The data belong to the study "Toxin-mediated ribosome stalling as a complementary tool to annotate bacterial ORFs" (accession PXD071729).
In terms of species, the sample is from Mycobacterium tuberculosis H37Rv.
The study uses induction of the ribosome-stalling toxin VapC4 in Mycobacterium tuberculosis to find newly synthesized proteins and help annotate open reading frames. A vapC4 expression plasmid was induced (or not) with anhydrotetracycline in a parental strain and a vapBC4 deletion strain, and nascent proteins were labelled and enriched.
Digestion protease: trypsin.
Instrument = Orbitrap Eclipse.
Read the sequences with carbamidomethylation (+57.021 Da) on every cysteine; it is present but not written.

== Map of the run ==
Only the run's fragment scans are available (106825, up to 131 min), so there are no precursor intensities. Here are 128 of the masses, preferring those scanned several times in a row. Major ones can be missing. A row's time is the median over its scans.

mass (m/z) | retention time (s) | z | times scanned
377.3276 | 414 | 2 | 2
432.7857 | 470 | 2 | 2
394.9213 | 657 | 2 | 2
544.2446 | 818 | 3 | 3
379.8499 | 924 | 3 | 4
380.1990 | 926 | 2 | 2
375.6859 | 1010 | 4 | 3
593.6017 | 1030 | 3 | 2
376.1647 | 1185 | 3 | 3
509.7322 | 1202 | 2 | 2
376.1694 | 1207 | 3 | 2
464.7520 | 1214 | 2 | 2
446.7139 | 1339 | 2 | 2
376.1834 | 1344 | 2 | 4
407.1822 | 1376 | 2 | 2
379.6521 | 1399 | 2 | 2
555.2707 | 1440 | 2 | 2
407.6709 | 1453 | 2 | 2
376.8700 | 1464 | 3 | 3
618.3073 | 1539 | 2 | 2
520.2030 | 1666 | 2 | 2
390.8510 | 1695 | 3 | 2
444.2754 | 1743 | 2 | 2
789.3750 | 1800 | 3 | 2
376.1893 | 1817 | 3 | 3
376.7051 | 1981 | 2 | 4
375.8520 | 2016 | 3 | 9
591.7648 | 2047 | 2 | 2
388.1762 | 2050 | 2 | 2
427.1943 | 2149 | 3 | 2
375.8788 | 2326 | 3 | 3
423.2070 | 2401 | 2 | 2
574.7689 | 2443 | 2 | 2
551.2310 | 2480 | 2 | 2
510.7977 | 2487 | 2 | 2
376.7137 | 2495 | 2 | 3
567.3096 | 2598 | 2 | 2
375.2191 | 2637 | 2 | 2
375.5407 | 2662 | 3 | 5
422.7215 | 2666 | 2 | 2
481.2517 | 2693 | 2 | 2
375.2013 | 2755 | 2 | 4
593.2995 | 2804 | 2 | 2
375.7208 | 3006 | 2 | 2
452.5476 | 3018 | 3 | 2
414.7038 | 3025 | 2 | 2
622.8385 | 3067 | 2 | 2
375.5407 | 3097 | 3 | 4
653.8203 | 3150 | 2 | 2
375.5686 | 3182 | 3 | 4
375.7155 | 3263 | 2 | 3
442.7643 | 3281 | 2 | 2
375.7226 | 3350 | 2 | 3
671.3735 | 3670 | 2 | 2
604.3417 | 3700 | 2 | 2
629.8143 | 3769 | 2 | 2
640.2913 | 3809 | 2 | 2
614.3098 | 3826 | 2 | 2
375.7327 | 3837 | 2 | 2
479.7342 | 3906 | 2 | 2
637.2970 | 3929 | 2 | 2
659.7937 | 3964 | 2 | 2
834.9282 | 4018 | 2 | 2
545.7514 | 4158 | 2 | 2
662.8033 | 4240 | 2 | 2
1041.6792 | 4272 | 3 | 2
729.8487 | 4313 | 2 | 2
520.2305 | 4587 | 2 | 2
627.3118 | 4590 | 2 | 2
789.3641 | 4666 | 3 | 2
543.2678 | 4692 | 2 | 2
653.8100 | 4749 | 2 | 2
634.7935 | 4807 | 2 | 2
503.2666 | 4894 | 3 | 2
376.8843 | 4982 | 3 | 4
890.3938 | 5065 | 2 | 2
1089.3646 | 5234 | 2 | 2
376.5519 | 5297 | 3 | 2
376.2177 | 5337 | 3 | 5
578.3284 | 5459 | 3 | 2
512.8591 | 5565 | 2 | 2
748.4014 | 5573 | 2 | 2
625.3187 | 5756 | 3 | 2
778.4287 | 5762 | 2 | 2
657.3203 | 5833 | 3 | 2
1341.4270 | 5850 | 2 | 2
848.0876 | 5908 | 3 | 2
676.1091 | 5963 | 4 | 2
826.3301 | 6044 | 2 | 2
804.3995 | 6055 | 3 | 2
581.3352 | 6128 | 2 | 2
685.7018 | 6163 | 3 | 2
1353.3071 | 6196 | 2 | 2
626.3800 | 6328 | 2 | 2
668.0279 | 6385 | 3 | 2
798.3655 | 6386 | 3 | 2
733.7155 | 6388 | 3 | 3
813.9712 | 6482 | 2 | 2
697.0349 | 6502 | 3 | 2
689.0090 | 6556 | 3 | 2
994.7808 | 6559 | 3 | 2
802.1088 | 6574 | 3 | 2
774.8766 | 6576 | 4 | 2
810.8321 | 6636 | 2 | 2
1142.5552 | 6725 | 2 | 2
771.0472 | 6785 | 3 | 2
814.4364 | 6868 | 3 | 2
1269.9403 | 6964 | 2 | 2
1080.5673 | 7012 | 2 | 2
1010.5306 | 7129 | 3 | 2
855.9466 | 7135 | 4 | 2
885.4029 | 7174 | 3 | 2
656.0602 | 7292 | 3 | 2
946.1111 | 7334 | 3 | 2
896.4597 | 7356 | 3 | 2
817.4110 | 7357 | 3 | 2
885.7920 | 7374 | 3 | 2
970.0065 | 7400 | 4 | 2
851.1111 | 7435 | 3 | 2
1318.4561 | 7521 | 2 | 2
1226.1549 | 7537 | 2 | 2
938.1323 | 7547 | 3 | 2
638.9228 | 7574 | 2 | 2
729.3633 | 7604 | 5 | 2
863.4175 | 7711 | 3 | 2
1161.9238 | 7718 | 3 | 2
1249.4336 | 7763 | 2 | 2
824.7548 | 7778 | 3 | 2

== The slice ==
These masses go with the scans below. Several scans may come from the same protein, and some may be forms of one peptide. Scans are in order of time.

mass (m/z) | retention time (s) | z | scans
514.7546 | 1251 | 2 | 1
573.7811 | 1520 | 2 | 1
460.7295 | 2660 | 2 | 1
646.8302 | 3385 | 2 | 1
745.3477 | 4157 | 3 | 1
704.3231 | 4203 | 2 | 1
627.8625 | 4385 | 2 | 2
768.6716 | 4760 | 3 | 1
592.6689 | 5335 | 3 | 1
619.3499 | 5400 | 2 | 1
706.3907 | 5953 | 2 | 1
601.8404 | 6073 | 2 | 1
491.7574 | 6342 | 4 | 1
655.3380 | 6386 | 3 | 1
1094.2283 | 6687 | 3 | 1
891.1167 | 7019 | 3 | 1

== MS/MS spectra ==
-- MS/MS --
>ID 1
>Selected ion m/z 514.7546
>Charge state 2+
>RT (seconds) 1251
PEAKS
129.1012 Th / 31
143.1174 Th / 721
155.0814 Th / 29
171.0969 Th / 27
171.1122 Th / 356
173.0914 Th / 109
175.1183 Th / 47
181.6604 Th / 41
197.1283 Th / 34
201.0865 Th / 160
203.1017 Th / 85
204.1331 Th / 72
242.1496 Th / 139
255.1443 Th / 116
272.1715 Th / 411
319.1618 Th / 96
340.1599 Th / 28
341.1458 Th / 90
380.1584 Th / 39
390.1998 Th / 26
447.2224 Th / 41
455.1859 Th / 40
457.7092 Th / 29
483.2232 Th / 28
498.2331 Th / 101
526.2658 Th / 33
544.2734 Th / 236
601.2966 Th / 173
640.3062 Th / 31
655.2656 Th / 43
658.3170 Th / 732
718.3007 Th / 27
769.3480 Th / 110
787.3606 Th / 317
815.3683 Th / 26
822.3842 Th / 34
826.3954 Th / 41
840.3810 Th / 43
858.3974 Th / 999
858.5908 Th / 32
Ion assignments: 204.13: y2 +GK | 319.16: y3 +D | 390.20: y4 +A | 447.22: y5 +G | 544.27: y6 +P | 601.30: y7 +G | 658.32: y8 +G | 787.36: y9 +E | 858.40: y10 +A | 171.11: b2 +AV | 242.15: b3 +A | 129.10: y1-H2O | 526.27: y6-H2O | 640.31: y8-H2O | 769.35: y9-H2O | 840.38: y10-H2O | 143.12: a2 | 155.08: internal GP | 173.09: internal AE-CO | 201.09: internal AE | 341.15: internal EGGP
Candidates:
1) AVAEGGPGADGK	0.99

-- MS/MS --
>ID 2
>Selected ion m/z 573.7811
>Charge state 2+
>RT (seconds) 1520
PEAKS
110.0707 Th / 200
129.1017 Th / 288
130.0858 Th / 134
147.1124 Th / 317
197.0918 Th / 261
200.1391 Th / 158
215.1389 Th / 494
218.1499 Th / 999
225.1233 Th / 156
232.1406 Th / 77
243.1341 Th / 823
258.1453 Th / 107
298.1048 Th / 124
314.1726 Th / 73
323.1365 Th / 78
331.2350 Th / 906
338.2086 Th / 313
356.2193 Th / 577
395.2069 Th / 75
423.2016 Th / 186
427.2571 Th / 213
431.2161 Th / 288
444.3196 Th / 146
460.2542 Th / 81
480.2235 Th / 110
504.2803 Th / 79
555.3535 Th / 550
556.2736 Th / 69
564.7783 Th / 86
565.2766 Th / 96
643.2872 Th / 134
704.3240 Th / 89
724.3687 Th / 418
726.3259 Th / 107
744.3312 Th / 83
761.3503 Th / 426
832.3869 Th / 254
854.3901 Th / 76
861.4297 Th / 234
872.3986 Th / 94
Ion assignments: 147.11: y1 +K | 504.28: y4 +TQQ | 724.37: y6 +GY | 861.43: y7 +H | 431.22: y7^2+ | 423.20: b4 | 480.22: b5 +G | 643.29: b6 +Y | 744.33: b7 +T | 872.40: b8 +Q | 129.10: y1-H2O | 130.09: y1-NH3 | 197.09: b2-H2O | 726.33: b7-H2O | 854.39: b8-H2O | 258.15: a3 | 395.21: a4 | 564.78: precursor-H2O^2+ | 565.28: precursor-NH3^2+ | 110.07: immonium H
Candidates:
1) [Acetyl]-TAAHGYTQQK	0.99
Likely interfering peptide: EGEAGEDEVGR (2+), giving 232.14: y2 | 460.25: y4 | 704.32: y6 | 761.35: y7 | 832.39: y8

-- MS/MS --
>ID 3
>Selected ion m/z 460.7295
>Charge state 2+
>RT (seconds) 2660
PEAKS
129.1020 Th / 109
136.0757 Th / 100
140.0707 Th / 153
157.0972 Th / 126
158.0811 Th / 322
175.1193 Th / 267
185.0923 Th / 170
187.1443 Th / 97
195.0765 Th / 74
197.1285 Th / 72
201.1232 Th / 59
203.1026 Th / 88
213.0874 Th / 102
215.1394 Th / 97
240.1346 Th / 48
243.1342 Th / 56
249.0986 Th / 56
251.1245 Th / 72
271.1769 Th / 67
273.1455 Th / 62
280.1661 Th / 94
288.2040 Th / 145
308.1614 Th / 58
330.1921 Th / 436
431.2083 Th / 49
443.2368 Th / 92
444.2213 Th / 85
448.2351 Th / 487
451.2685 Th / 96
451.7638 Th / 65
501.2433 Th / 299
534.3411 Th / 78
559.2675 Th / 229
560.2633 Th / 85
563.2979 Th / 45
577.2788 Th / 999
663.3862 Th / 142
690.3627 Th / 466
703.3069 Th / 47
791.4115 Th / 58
Ion assignments: 175.12: y1 +R | 288.20: y2 +L | 448.24: y3 +C | 577.28: y4 +E | 690.36: y5 +I | 791.41: y6 +T | 271.18: y2-NH3 | 431.21: y3-NH3 | 559.27: y4-H2O | 213.09: b2-H2O | 203.10: a2 | 187.14: internal TI-CO | 197.13: internal TI-H2O | 215.14: internal TI | 243.13: internal IE
Candidates:
1) ETIECLR	0.99

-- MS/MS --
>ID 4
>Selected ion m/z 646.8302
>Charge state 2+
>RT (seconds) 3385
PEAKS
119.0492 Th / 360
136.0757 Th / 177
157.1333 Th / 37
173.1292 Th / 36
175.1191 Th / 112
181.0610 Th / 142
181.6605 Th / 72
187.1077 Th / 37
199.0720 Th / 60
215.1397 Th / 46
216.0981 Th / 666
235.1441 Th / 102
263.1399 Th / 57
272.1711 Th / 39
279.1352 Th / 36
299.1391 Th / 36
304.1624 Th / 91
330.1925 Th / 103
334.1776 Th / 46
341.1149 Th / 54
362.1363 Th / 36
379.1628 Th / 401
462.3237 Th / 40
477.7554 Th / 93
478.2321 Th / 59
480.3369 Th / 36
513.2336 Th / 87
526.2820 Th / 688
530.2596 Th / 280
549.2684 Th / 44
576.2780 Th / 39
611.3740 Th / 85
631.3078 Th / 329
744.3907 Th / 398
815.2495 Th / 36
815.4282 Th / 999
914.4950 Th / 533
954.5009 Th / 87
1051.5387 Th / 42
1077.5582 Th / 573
Ion assignments: 175.12: y1 +R | 304.16: y2 +E | 530.26: y4 +PE | 631.31: y5 +T | 744.39: y6 +L | 815.43: y7 +A | 914.50: y8 +V | 1077.56: y9 +Y | 216.10: b2 +SQ | 379.16: b3 +Y | 478.23: b4 +V | 549.27: b5 +A | 513.23: y4-NH3 | 199.07: b2-NH3 | 362.14: b3-NH3 | 215.14: internal LT | 235.14: internal YV-CO | 263.14: internal YV | 334.18: internal YVA | 136.08: immonium Y
Candidates:
1) SQYVALTPEER	0.99

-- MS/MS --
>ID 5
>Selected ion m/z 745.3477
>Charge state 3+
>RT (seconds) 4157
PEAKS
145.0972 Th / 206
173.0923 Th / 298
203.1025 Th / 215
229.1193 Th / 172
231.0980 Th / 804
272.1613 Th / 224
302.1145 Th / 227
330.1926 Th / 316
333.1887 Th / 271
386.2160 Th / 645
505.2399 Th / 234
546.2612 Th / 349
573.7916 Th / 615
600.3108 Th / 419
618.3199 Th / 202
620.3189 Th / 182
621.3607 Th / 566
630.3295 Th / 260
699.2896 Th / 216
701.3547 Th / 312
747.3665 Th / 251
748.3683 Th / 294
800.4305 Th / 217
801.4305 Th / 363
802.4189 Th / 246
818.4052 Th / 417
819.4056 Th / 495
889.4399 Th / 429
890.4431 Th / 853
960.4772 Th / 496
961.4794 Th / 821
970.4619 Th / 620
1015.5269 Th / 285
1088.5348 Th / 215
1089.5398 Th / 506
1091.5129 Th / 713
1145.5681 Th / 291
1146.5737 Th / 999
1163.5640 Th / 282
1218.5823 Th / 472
Ion assignments: 386.22: y4 | 970.46: y10 | 620.32: y13^2+ +AVV
Candidates:
1) AYADAGADCVAVVPATAEDPGGR with an M+1 precursor	0.60

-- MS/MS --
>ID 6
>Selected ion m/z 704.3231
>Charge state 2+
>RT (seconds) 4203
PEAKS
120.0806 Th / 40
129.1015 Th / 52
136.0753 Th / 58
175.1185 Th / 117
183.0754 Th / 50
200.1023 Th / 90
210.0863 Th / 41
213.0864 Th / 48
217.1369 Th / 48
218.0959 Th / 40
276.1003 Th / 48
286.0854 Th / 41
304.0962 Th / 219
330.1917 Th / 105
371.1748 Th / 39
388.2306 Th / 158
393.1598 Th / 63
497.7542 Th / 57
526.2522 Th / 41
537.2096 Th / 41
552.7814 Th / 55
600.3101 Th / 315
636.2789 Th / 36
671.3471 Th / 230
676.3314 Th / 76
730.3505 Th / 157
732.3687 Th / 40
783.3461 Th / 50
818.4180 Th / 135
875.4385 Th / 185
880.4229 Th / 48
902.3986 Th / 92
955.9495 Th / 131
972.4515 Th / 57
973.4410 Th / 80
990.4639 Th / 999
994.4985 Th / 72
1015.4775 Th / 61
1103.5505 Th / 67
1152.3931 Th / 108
Ion assignments: 175.12: y1 +R | 902.40: b8
Candidates:
1) VMAHQM[Oxidation]STQMAR with an M+1 precursor	0.25
2) NMFLGDPAGNTDR	0.25
3) VM[Oxidation]AHQMSTQMAR with an M+1 precursor	0.05

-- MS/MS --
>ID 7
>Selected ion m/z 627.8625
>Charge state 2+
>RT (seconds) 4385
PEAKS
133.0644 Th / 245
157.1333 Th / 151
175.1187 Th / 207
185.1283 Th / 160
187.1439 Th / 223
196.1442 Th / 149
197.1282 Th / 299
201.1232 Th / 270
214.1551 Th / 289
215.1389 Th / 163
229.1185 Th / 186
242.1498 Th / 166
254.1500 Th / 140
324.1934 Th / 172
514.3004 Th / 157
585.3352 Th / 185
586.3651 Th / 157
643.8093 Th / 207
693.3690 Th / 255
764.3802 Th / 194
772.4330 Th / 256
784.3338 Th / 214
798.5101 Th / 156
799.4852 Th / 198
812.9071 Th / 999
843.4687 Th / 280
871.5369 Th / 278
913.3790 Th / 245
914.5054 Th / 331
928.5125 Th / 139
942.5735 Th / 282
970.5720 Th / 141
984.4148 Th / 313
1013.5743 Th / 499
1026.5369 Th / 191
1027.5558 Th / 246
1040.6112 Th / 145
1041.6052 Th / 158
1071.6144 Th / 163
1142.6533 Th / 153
Ion assignments: 175.12: y1 +R | 586.37: y5 | 772.43: y7 +AD | 843.47: y8 +A | 914.51: y9 +A | 1013.57: y10 +V | 242.15: b2 +QI | 324.19: b3-NH3 | 214.16: a2
Candidates:
1) QIVAAADLQAVR	0.99
Likely interfering peptide: IAEAGGTVVLVAR (2+), giving 185.13: b2 | 871.54: y9 | 942.57: y10 | 1071.61: y11 | 1142.65: y12

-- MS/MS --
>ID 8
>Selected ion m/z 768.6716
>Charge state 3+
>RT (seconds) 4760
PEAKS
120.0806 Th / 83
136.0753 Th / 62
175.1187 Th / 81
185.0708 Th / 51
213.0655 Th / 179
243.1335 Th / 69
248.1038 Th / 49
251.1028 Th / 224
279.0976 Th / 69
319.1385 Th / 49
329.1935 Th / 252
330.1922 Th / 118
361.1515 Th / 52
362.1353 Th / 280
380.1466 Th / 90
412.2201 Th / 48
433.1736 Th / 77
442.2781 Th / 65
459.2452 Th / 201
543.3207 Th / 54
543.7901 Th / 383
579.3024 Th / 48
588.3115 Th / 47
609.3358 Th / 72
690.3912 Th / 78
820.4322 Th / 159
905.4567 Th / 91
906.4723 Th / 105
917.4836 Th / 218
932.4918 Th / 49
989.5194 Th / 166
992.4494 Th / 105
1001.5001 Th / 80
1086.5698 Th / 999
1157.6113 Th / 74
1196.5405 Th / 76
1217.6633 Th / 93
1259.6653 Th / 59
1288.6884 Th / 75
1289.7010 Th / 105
Ion assignments: 175.12: y1 +R | 820.43: y7 | 917.48: y8 +P | 459.25: y8^2+ | 120.08: immonium F | 136.08: immonium Y
Candidates:
1) AGFSFTSCNDQGDPPYQGTVR	0.60

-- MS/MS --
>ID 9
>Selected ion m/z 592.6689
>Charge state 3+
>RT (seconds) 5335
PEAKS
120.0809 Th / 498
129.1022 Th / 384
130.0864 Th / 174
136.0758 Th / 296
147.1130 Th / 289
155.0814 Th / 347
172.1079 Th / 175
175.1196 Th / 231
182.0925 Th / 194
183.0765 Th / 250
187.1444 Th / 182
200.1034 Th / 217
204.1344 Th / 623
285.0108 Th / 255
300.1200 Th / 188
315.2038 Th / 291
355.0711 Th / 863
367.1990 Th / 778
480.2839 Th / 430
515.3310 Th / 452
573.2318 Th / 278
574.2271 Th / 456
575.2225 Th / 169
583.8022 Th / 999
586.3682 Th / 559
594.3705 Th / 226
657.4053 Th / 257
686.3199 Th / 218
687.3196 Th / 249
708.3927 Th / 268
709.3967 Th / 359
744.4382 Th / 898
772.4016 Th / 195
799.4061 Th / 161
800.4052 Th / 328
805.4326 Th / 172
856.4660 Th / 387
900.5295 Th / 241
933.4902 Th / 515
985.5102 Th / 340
Ion assignments: 175.12: y1 +R | 515.33: y5 | 586.37: y6 +A | 657.41: y7 +A | 744.44: y8 +S | 900.53: y10 +GV | 805.43: b8 | 933.49: b10 +AG | 200.10: internal AAG
Candidates:
1) AVQHGLQAAGVSAAGLAVR	0.90

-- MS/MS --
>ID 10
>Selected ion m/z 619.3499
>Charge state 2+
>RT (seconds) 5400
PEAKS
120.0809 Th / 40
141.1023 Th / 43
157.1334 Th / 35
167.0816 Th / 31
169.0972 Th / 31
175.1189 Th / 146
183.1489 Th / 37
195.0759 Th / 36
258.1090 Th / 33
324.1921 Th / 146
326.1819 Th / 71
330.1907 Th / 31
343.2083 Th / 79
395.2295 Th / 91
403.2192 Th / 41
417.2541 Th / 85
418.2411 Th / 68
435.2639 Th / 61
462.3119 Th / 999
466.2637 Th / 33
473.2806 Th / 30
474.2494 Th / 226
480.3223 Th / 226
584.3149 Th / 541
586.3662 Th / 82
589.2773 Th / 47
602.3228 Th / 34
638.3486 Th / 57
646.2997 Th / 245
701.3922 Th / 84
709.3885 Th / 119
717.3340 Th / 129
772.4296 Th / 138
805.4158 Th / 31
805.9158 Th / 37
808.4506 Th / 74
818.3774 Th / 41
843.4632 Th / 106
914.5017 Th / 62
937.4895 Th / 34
Against scan 7, this peptide measures about 17.03 Da lighter. Recurring here: that scan's y1, y5, y7, y8 and y9.
Ion assignments: 175.12: y1 +R | 473.28: y4 +QAV | 586.37: y5 +L | 701.39: y6 +D | 772.43: y7 +A | 843.46: y8 +A | 914.50: y9 +A | 324.19: b3 +[Gln->pyro-Glu]-QIV | 395.23: b4 +A | 466.26: b5 +A | 258.11: internal AAD
Candidates:
1) [Gln->pyro-Glu]-QIVAAADLQAVR	0.99
Likely interfering peptide: APIGLGEAVETTAGDMPAR (3+), giving 169.10: b2 | 343.21: y3 | 474.25: y4 | 589.28: y5 | 638.35: b7 | 646.30: y6 | 709.39: b8 | 717.33: y7 | 808.45: b9 | 818.38: y8

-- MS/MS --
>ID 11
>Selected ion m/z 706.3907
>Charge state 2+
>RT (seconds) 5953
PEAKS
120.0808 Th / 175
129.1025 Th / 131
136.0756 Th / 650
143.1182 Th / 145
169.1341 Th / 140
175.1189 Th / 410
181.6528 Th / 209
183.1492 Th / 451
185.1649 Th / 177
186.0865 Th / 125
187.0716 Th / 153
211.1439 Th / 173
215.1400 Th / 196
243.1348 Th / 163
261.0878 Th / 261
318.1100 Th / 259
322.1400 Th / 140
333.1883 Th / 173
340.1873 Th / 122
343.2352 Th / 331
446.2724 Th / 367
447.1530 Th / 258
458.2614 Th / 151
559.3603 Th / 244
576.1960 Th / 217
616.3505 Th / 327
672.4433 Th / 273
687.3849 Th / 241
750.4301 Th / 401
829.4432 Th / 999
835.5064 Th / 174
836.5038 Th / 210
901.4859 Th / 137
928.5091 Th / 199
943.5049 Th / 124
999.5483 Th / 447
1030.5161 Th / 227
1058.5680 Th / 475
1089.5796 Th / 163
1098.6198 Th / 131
Ion assignments: 175.12: y1 +R | 829.44: y7 | 928.51: y8 +V | 999.55: y9 +A | 1098.62: y10 +V | 243.13: b2 +EL | 215.14: a2
Candidates:
1) ELAVAVPSELLDR	0.98
Likely interfering peptide: TGYFLELEDPVK (2+), giving 322.14: b3 | 343.24: y3 | 458.26: y4 | 1089.58: y9

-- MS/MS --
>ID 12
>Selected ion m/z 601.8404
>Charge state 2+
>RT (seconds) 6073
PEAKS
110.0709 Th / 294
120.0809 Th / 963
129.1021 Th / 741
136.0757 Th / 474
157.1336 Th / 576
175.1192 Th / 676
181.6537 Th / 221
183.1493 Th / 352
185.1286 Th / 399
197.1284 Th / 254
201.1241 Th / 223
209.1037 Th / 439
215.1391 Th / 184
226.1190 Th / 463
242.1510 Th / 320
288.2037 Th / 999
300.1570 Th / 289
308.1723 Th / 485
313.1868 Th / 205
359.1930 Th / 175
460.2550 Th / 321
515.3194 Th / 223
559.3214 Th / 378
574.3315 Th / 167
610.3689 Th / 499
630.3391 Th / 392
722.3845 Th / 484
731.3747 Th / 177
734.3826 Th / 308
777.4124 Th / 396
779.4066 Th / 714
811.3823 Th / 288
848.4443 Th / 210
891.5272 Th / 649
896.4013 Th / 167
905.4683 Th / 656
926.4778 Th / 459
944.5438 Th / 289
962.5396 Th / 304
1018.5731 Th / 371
Ion assignments: 175.12: y1 +R | 288.20: y2 +I | 630.34: y6 | 777.41: y7 +F | 848.44: y8 +A | 905.47: y9 +G | 185.13: b2 +IA | 157.13: a2 | 120.08: immonium F
Candidates:
1) IALGAFGPGMIR	0.99
Likely interfering peptide: AAVAGLFAQLSR (2+), giving 242.15: b3 | 313.19: b4 | 574.33: y5 | 962.54: y9

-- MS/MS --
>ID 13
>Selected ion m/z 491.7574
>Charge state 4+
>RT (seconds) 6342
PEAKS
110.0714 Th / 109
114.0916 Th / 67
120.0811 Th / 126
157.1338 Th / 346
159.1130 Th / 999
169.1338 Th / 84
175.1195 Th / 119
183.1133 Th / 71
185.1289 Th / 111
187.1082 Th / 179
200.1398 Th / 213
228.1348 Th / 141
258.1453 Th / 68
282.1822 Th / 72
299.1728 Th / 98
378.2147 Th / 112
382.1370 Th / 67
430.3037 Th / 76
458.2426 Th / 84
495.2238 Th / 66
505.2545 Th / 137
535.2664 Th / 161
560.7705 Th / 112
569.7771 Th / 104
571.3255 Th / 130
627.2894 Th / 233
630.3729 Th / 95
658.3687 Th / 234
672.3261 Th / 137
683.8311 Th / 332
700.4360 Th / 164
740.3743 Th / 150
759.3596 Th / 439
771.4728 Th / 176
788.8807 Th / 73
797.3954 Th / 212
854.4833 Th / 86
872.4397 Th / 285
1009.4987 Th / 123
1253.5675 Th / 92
Ion assignments: 175.12: y1 +R | 535.27: y4 +CVT | 672.33: y5 +H | 759.36: y6 +S | 872.44: y7 +L | 1009.50: y8 +H | 505.25: y8^2+ | 569.78: y9^2+ +E | 1253.57: y10 +D | 627.29: y10^2+ | 683.83: y11^2+ +L | 740.37: y12^2+ +L | 797.40: y13^2+ +N | 187.11: b2 +SV | 258.15: b3 +A | 560.77: y9-H2O^2+ | 788.88: y13-NH3^2+ | 159.11: a2 | 157.13: internal AL-CO | 185.13: internal AL | 200.14: internal LN-CO | 228.13: internal LN | 299.17: internal ALN | 382.14: internal DEH | 495.22: internal LDEH | 110.07: immonium H
Candidates:
1) SVALNLLDEHLSHCVTR	0.99

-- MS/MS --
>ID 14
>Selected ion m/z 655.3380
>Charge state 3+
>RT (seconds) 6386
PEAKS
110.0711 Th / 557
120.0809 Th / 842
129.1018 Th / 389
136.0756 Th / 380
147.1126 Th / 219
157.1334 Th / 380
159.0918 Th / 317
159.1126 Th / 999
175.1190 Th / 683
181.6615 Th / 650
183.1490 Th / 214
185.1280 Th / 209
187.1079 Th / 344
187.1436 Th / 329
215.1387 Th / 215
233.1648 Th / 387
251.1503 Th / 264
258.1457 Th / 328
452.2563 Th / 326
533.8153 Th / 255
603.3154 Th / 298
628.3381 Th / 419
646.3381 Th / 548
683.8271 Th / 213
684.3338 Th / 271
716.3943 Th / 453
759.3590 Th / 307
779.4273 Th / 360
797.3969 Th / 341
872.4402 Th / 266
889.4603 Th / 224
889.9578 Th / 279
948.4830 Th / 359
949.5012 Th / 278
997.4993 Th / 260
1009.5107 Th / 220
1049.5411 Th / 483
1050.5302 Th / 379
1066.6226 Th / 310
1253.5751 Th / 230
Same neutral mass as scan 13, at another charge. Shared peaks include scan 13's b3, y1, y6, y7, y8, y10, y11^2+ and y13^2+.
Ion assignments: 175.12: y1 +R | 759.36: y6 | 872.44: y7 +L | 1009.51: y8 +H | 1253.58: y10 +DE | 683.83: y11^2+ +L | 797.40: y13^2+ +NL | 889.46: y15^2+ +AL | 187.11: b2 +SV | 258.15: b3 +A | 159.11: a2 | 110.07: immonium H | 684.33: y11^2+ M+1 | 889.96: y15^2+ M+1
Candidates:
1) SVALNLLDEHLSHCVTR	0.99

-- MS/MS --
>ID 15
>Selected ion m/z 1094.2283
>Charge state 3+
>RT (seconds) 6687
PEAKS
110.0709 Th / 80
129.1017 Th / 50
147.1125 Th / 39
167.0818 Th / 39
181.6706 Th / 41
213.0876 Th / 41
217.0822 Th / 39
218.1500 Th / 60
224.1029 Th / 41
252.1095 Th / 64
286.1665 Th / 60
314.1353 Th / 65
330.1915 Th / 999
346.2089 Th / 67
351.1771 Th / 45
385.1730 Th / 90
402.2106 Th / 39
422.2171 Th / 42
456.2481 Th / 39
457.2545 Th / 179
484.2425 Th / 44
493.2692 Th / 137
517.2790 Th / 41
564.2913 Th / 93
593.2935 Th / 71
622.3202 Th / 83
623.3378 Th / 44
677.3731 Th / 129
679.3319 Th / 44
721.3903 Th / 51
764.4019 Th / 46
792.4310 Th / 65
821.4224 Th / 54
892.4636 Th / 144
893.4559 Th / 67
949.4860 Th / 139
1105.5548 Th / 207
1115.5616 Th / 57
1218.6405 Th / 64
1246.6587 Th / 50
Ion assignments: 147.11: y1 +K | 218.15: y2 +A | 346.21: y4 +GA | 622.32: y6 +EF | 721.39: y7 +V | 792.43: y8 +A | 1105.55: y11 +PTD | 1218.64: y12 +L | 252.11: b2 +HN | 351.18: b3 +V | 422.22: b4 +A | 564.29: b6 +AA | 677.37: b7 +L | 764.40: b8 +S | 821.42: b9 +G | 892.46: b10 +A | 949.49: b11 +G | 1246.66: b14 +PSL | 129.10: y1-H2O | 402.21: b9-H2O^2+ | 1115.56: b13-H2O | 217.08: internal TD | 314.14: internal PTD | 385.17: internal PTDA | 484.24: internal PTDAV | 110.07: immonium H
Candidates:
1) HNVAAALSGAGPSLIALSTDSELPTDAVEFGAAK	0.99

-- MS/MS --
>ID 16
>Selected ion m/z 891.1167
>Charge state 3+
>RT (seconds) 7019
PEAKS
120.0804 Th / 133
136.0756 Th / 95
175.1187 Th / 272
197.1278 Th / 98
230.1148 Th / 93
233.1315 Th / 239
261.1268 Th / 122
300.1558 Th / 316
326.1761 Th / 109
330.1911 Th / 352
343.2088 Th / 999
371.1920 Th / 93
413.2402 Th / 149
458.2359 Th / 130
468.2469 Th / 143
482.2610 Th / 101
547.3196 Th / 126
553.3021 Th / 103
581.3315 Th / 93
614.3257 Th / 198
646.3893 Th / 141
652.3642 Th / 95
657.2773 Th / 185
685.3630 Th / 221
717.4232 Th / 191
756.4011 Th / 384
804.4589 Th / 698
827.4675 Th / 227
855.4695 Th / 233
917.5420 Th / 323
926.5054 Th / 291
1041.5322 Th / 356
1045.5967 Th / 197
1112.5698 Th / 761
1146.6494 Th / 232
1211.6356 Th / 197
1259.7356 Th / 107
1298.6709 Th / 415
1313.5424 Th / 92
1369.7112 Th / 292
Ion assignments: 175.12: y1 +R | 547.32: y5 | 646.39: y6 +V | 717.42: y7 +A | 804.46: y8 +S | 917.54: y9 +I | 1045.60: y10 +Q | 1146.65: y11 +T | 1259.74: y12 +L | 261.13: b2 +M[Oxidation]I | 1313.54: b10 | 657.28: b10^2+ | 197.13: b2-CH4SO | 233.13: a2 | 136.08: immonium Y
Candidates:
1) M[Oxidation]IEEDKYCIDVLTQISAVTSALR	0.99
Likely interfering peptide: ADLLASVADAVAAGVDPAR (2+), giving 300.16: b3 | 343.21: y3 | 413.24: b4 | 458.24: y4 | 614.33: y6 | 685.36: y7 | 756.40: y8 | 855.47: y9 | 926.51: y10 | 1041.53: y11 | 1112.57: y12 | 1211.64: y13 | 1298.67: y14 | 1369.71: y15

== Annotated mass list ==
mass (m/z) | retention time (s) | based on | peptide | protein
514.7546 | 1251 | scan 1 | AVAEGGPGADGK | ricR
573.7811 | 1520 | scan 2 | [Acetyl]-TAAHGYTQQK | ricR
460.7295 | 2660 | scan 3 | ETIECLR | Hypothetical oxidoreductase (O05772)
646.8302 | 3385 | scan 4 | SQYVALTPEER | Rv2190c
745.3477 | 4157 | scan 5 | AYADAGADCVAVVPATAEDPGGR with an M+1 precursor (uncertain) | Hypothetical oxidoreductase (O05772), if the peptide is right
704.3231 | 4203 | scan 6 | VMAHQM[Oxidation]STQMAR with an M+1 precursor (only a guess) | Rv2190c, if the peptide is right
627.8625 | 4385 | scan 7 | QIVAAADLQAVR | lppJ
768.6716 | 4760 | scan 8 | AGFSFTSCNDQGDPPYQGTVR (uncertain) | lppJ, if the peptide is right
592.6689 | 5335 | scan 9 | AVQHGLQAAGVSAAGLAVR | thrB
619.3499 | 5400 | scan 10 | [Gln->pyro-Glu]-QIVAAADLQAVR | lppJ
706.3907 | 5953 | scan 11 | ELAVAVPSELLDR | Hypothetical oxidoreductase (O05772)
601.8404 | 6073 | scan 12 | IALGAFGPGMIR | Hypothetical oxidoreductase (O05772)
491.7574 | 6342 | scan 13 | SVALNLLDEHLSHCVTR | ricR
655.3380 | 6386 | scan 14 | SVALNLLDEHLSHCVTR | ricR
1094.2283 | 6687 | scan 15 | HNVAAALSGAGPSLIALSTDSELPTDAVEFGAAK | thrB
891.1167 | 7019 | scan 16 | M[Oxidation]IEEDKYCIDVLTQISAVTSALR | ricR

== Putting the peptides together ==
- Scans 1, 2, 13, 14 and 16: 4 peptides of Copper-sensing transcriptional repressor RicR (ricR, O07434). These scans cover residues 2-11 and 31-82 of its 96 residues.
- Scans 3, 11 and 12: 3 peptides of Hypothetical oxidoreductase (Rv3093c, O05772). These scans cover residues 119-125, 156-167 and 262-274 of its 334 residues. Scan 5 may belong here too.
- Scans 9 and 15: 2 peptides of Homoserine kinase (thrB, P9WKE7). These scans cover residues 73-91 and 260-293 of its 316 residues.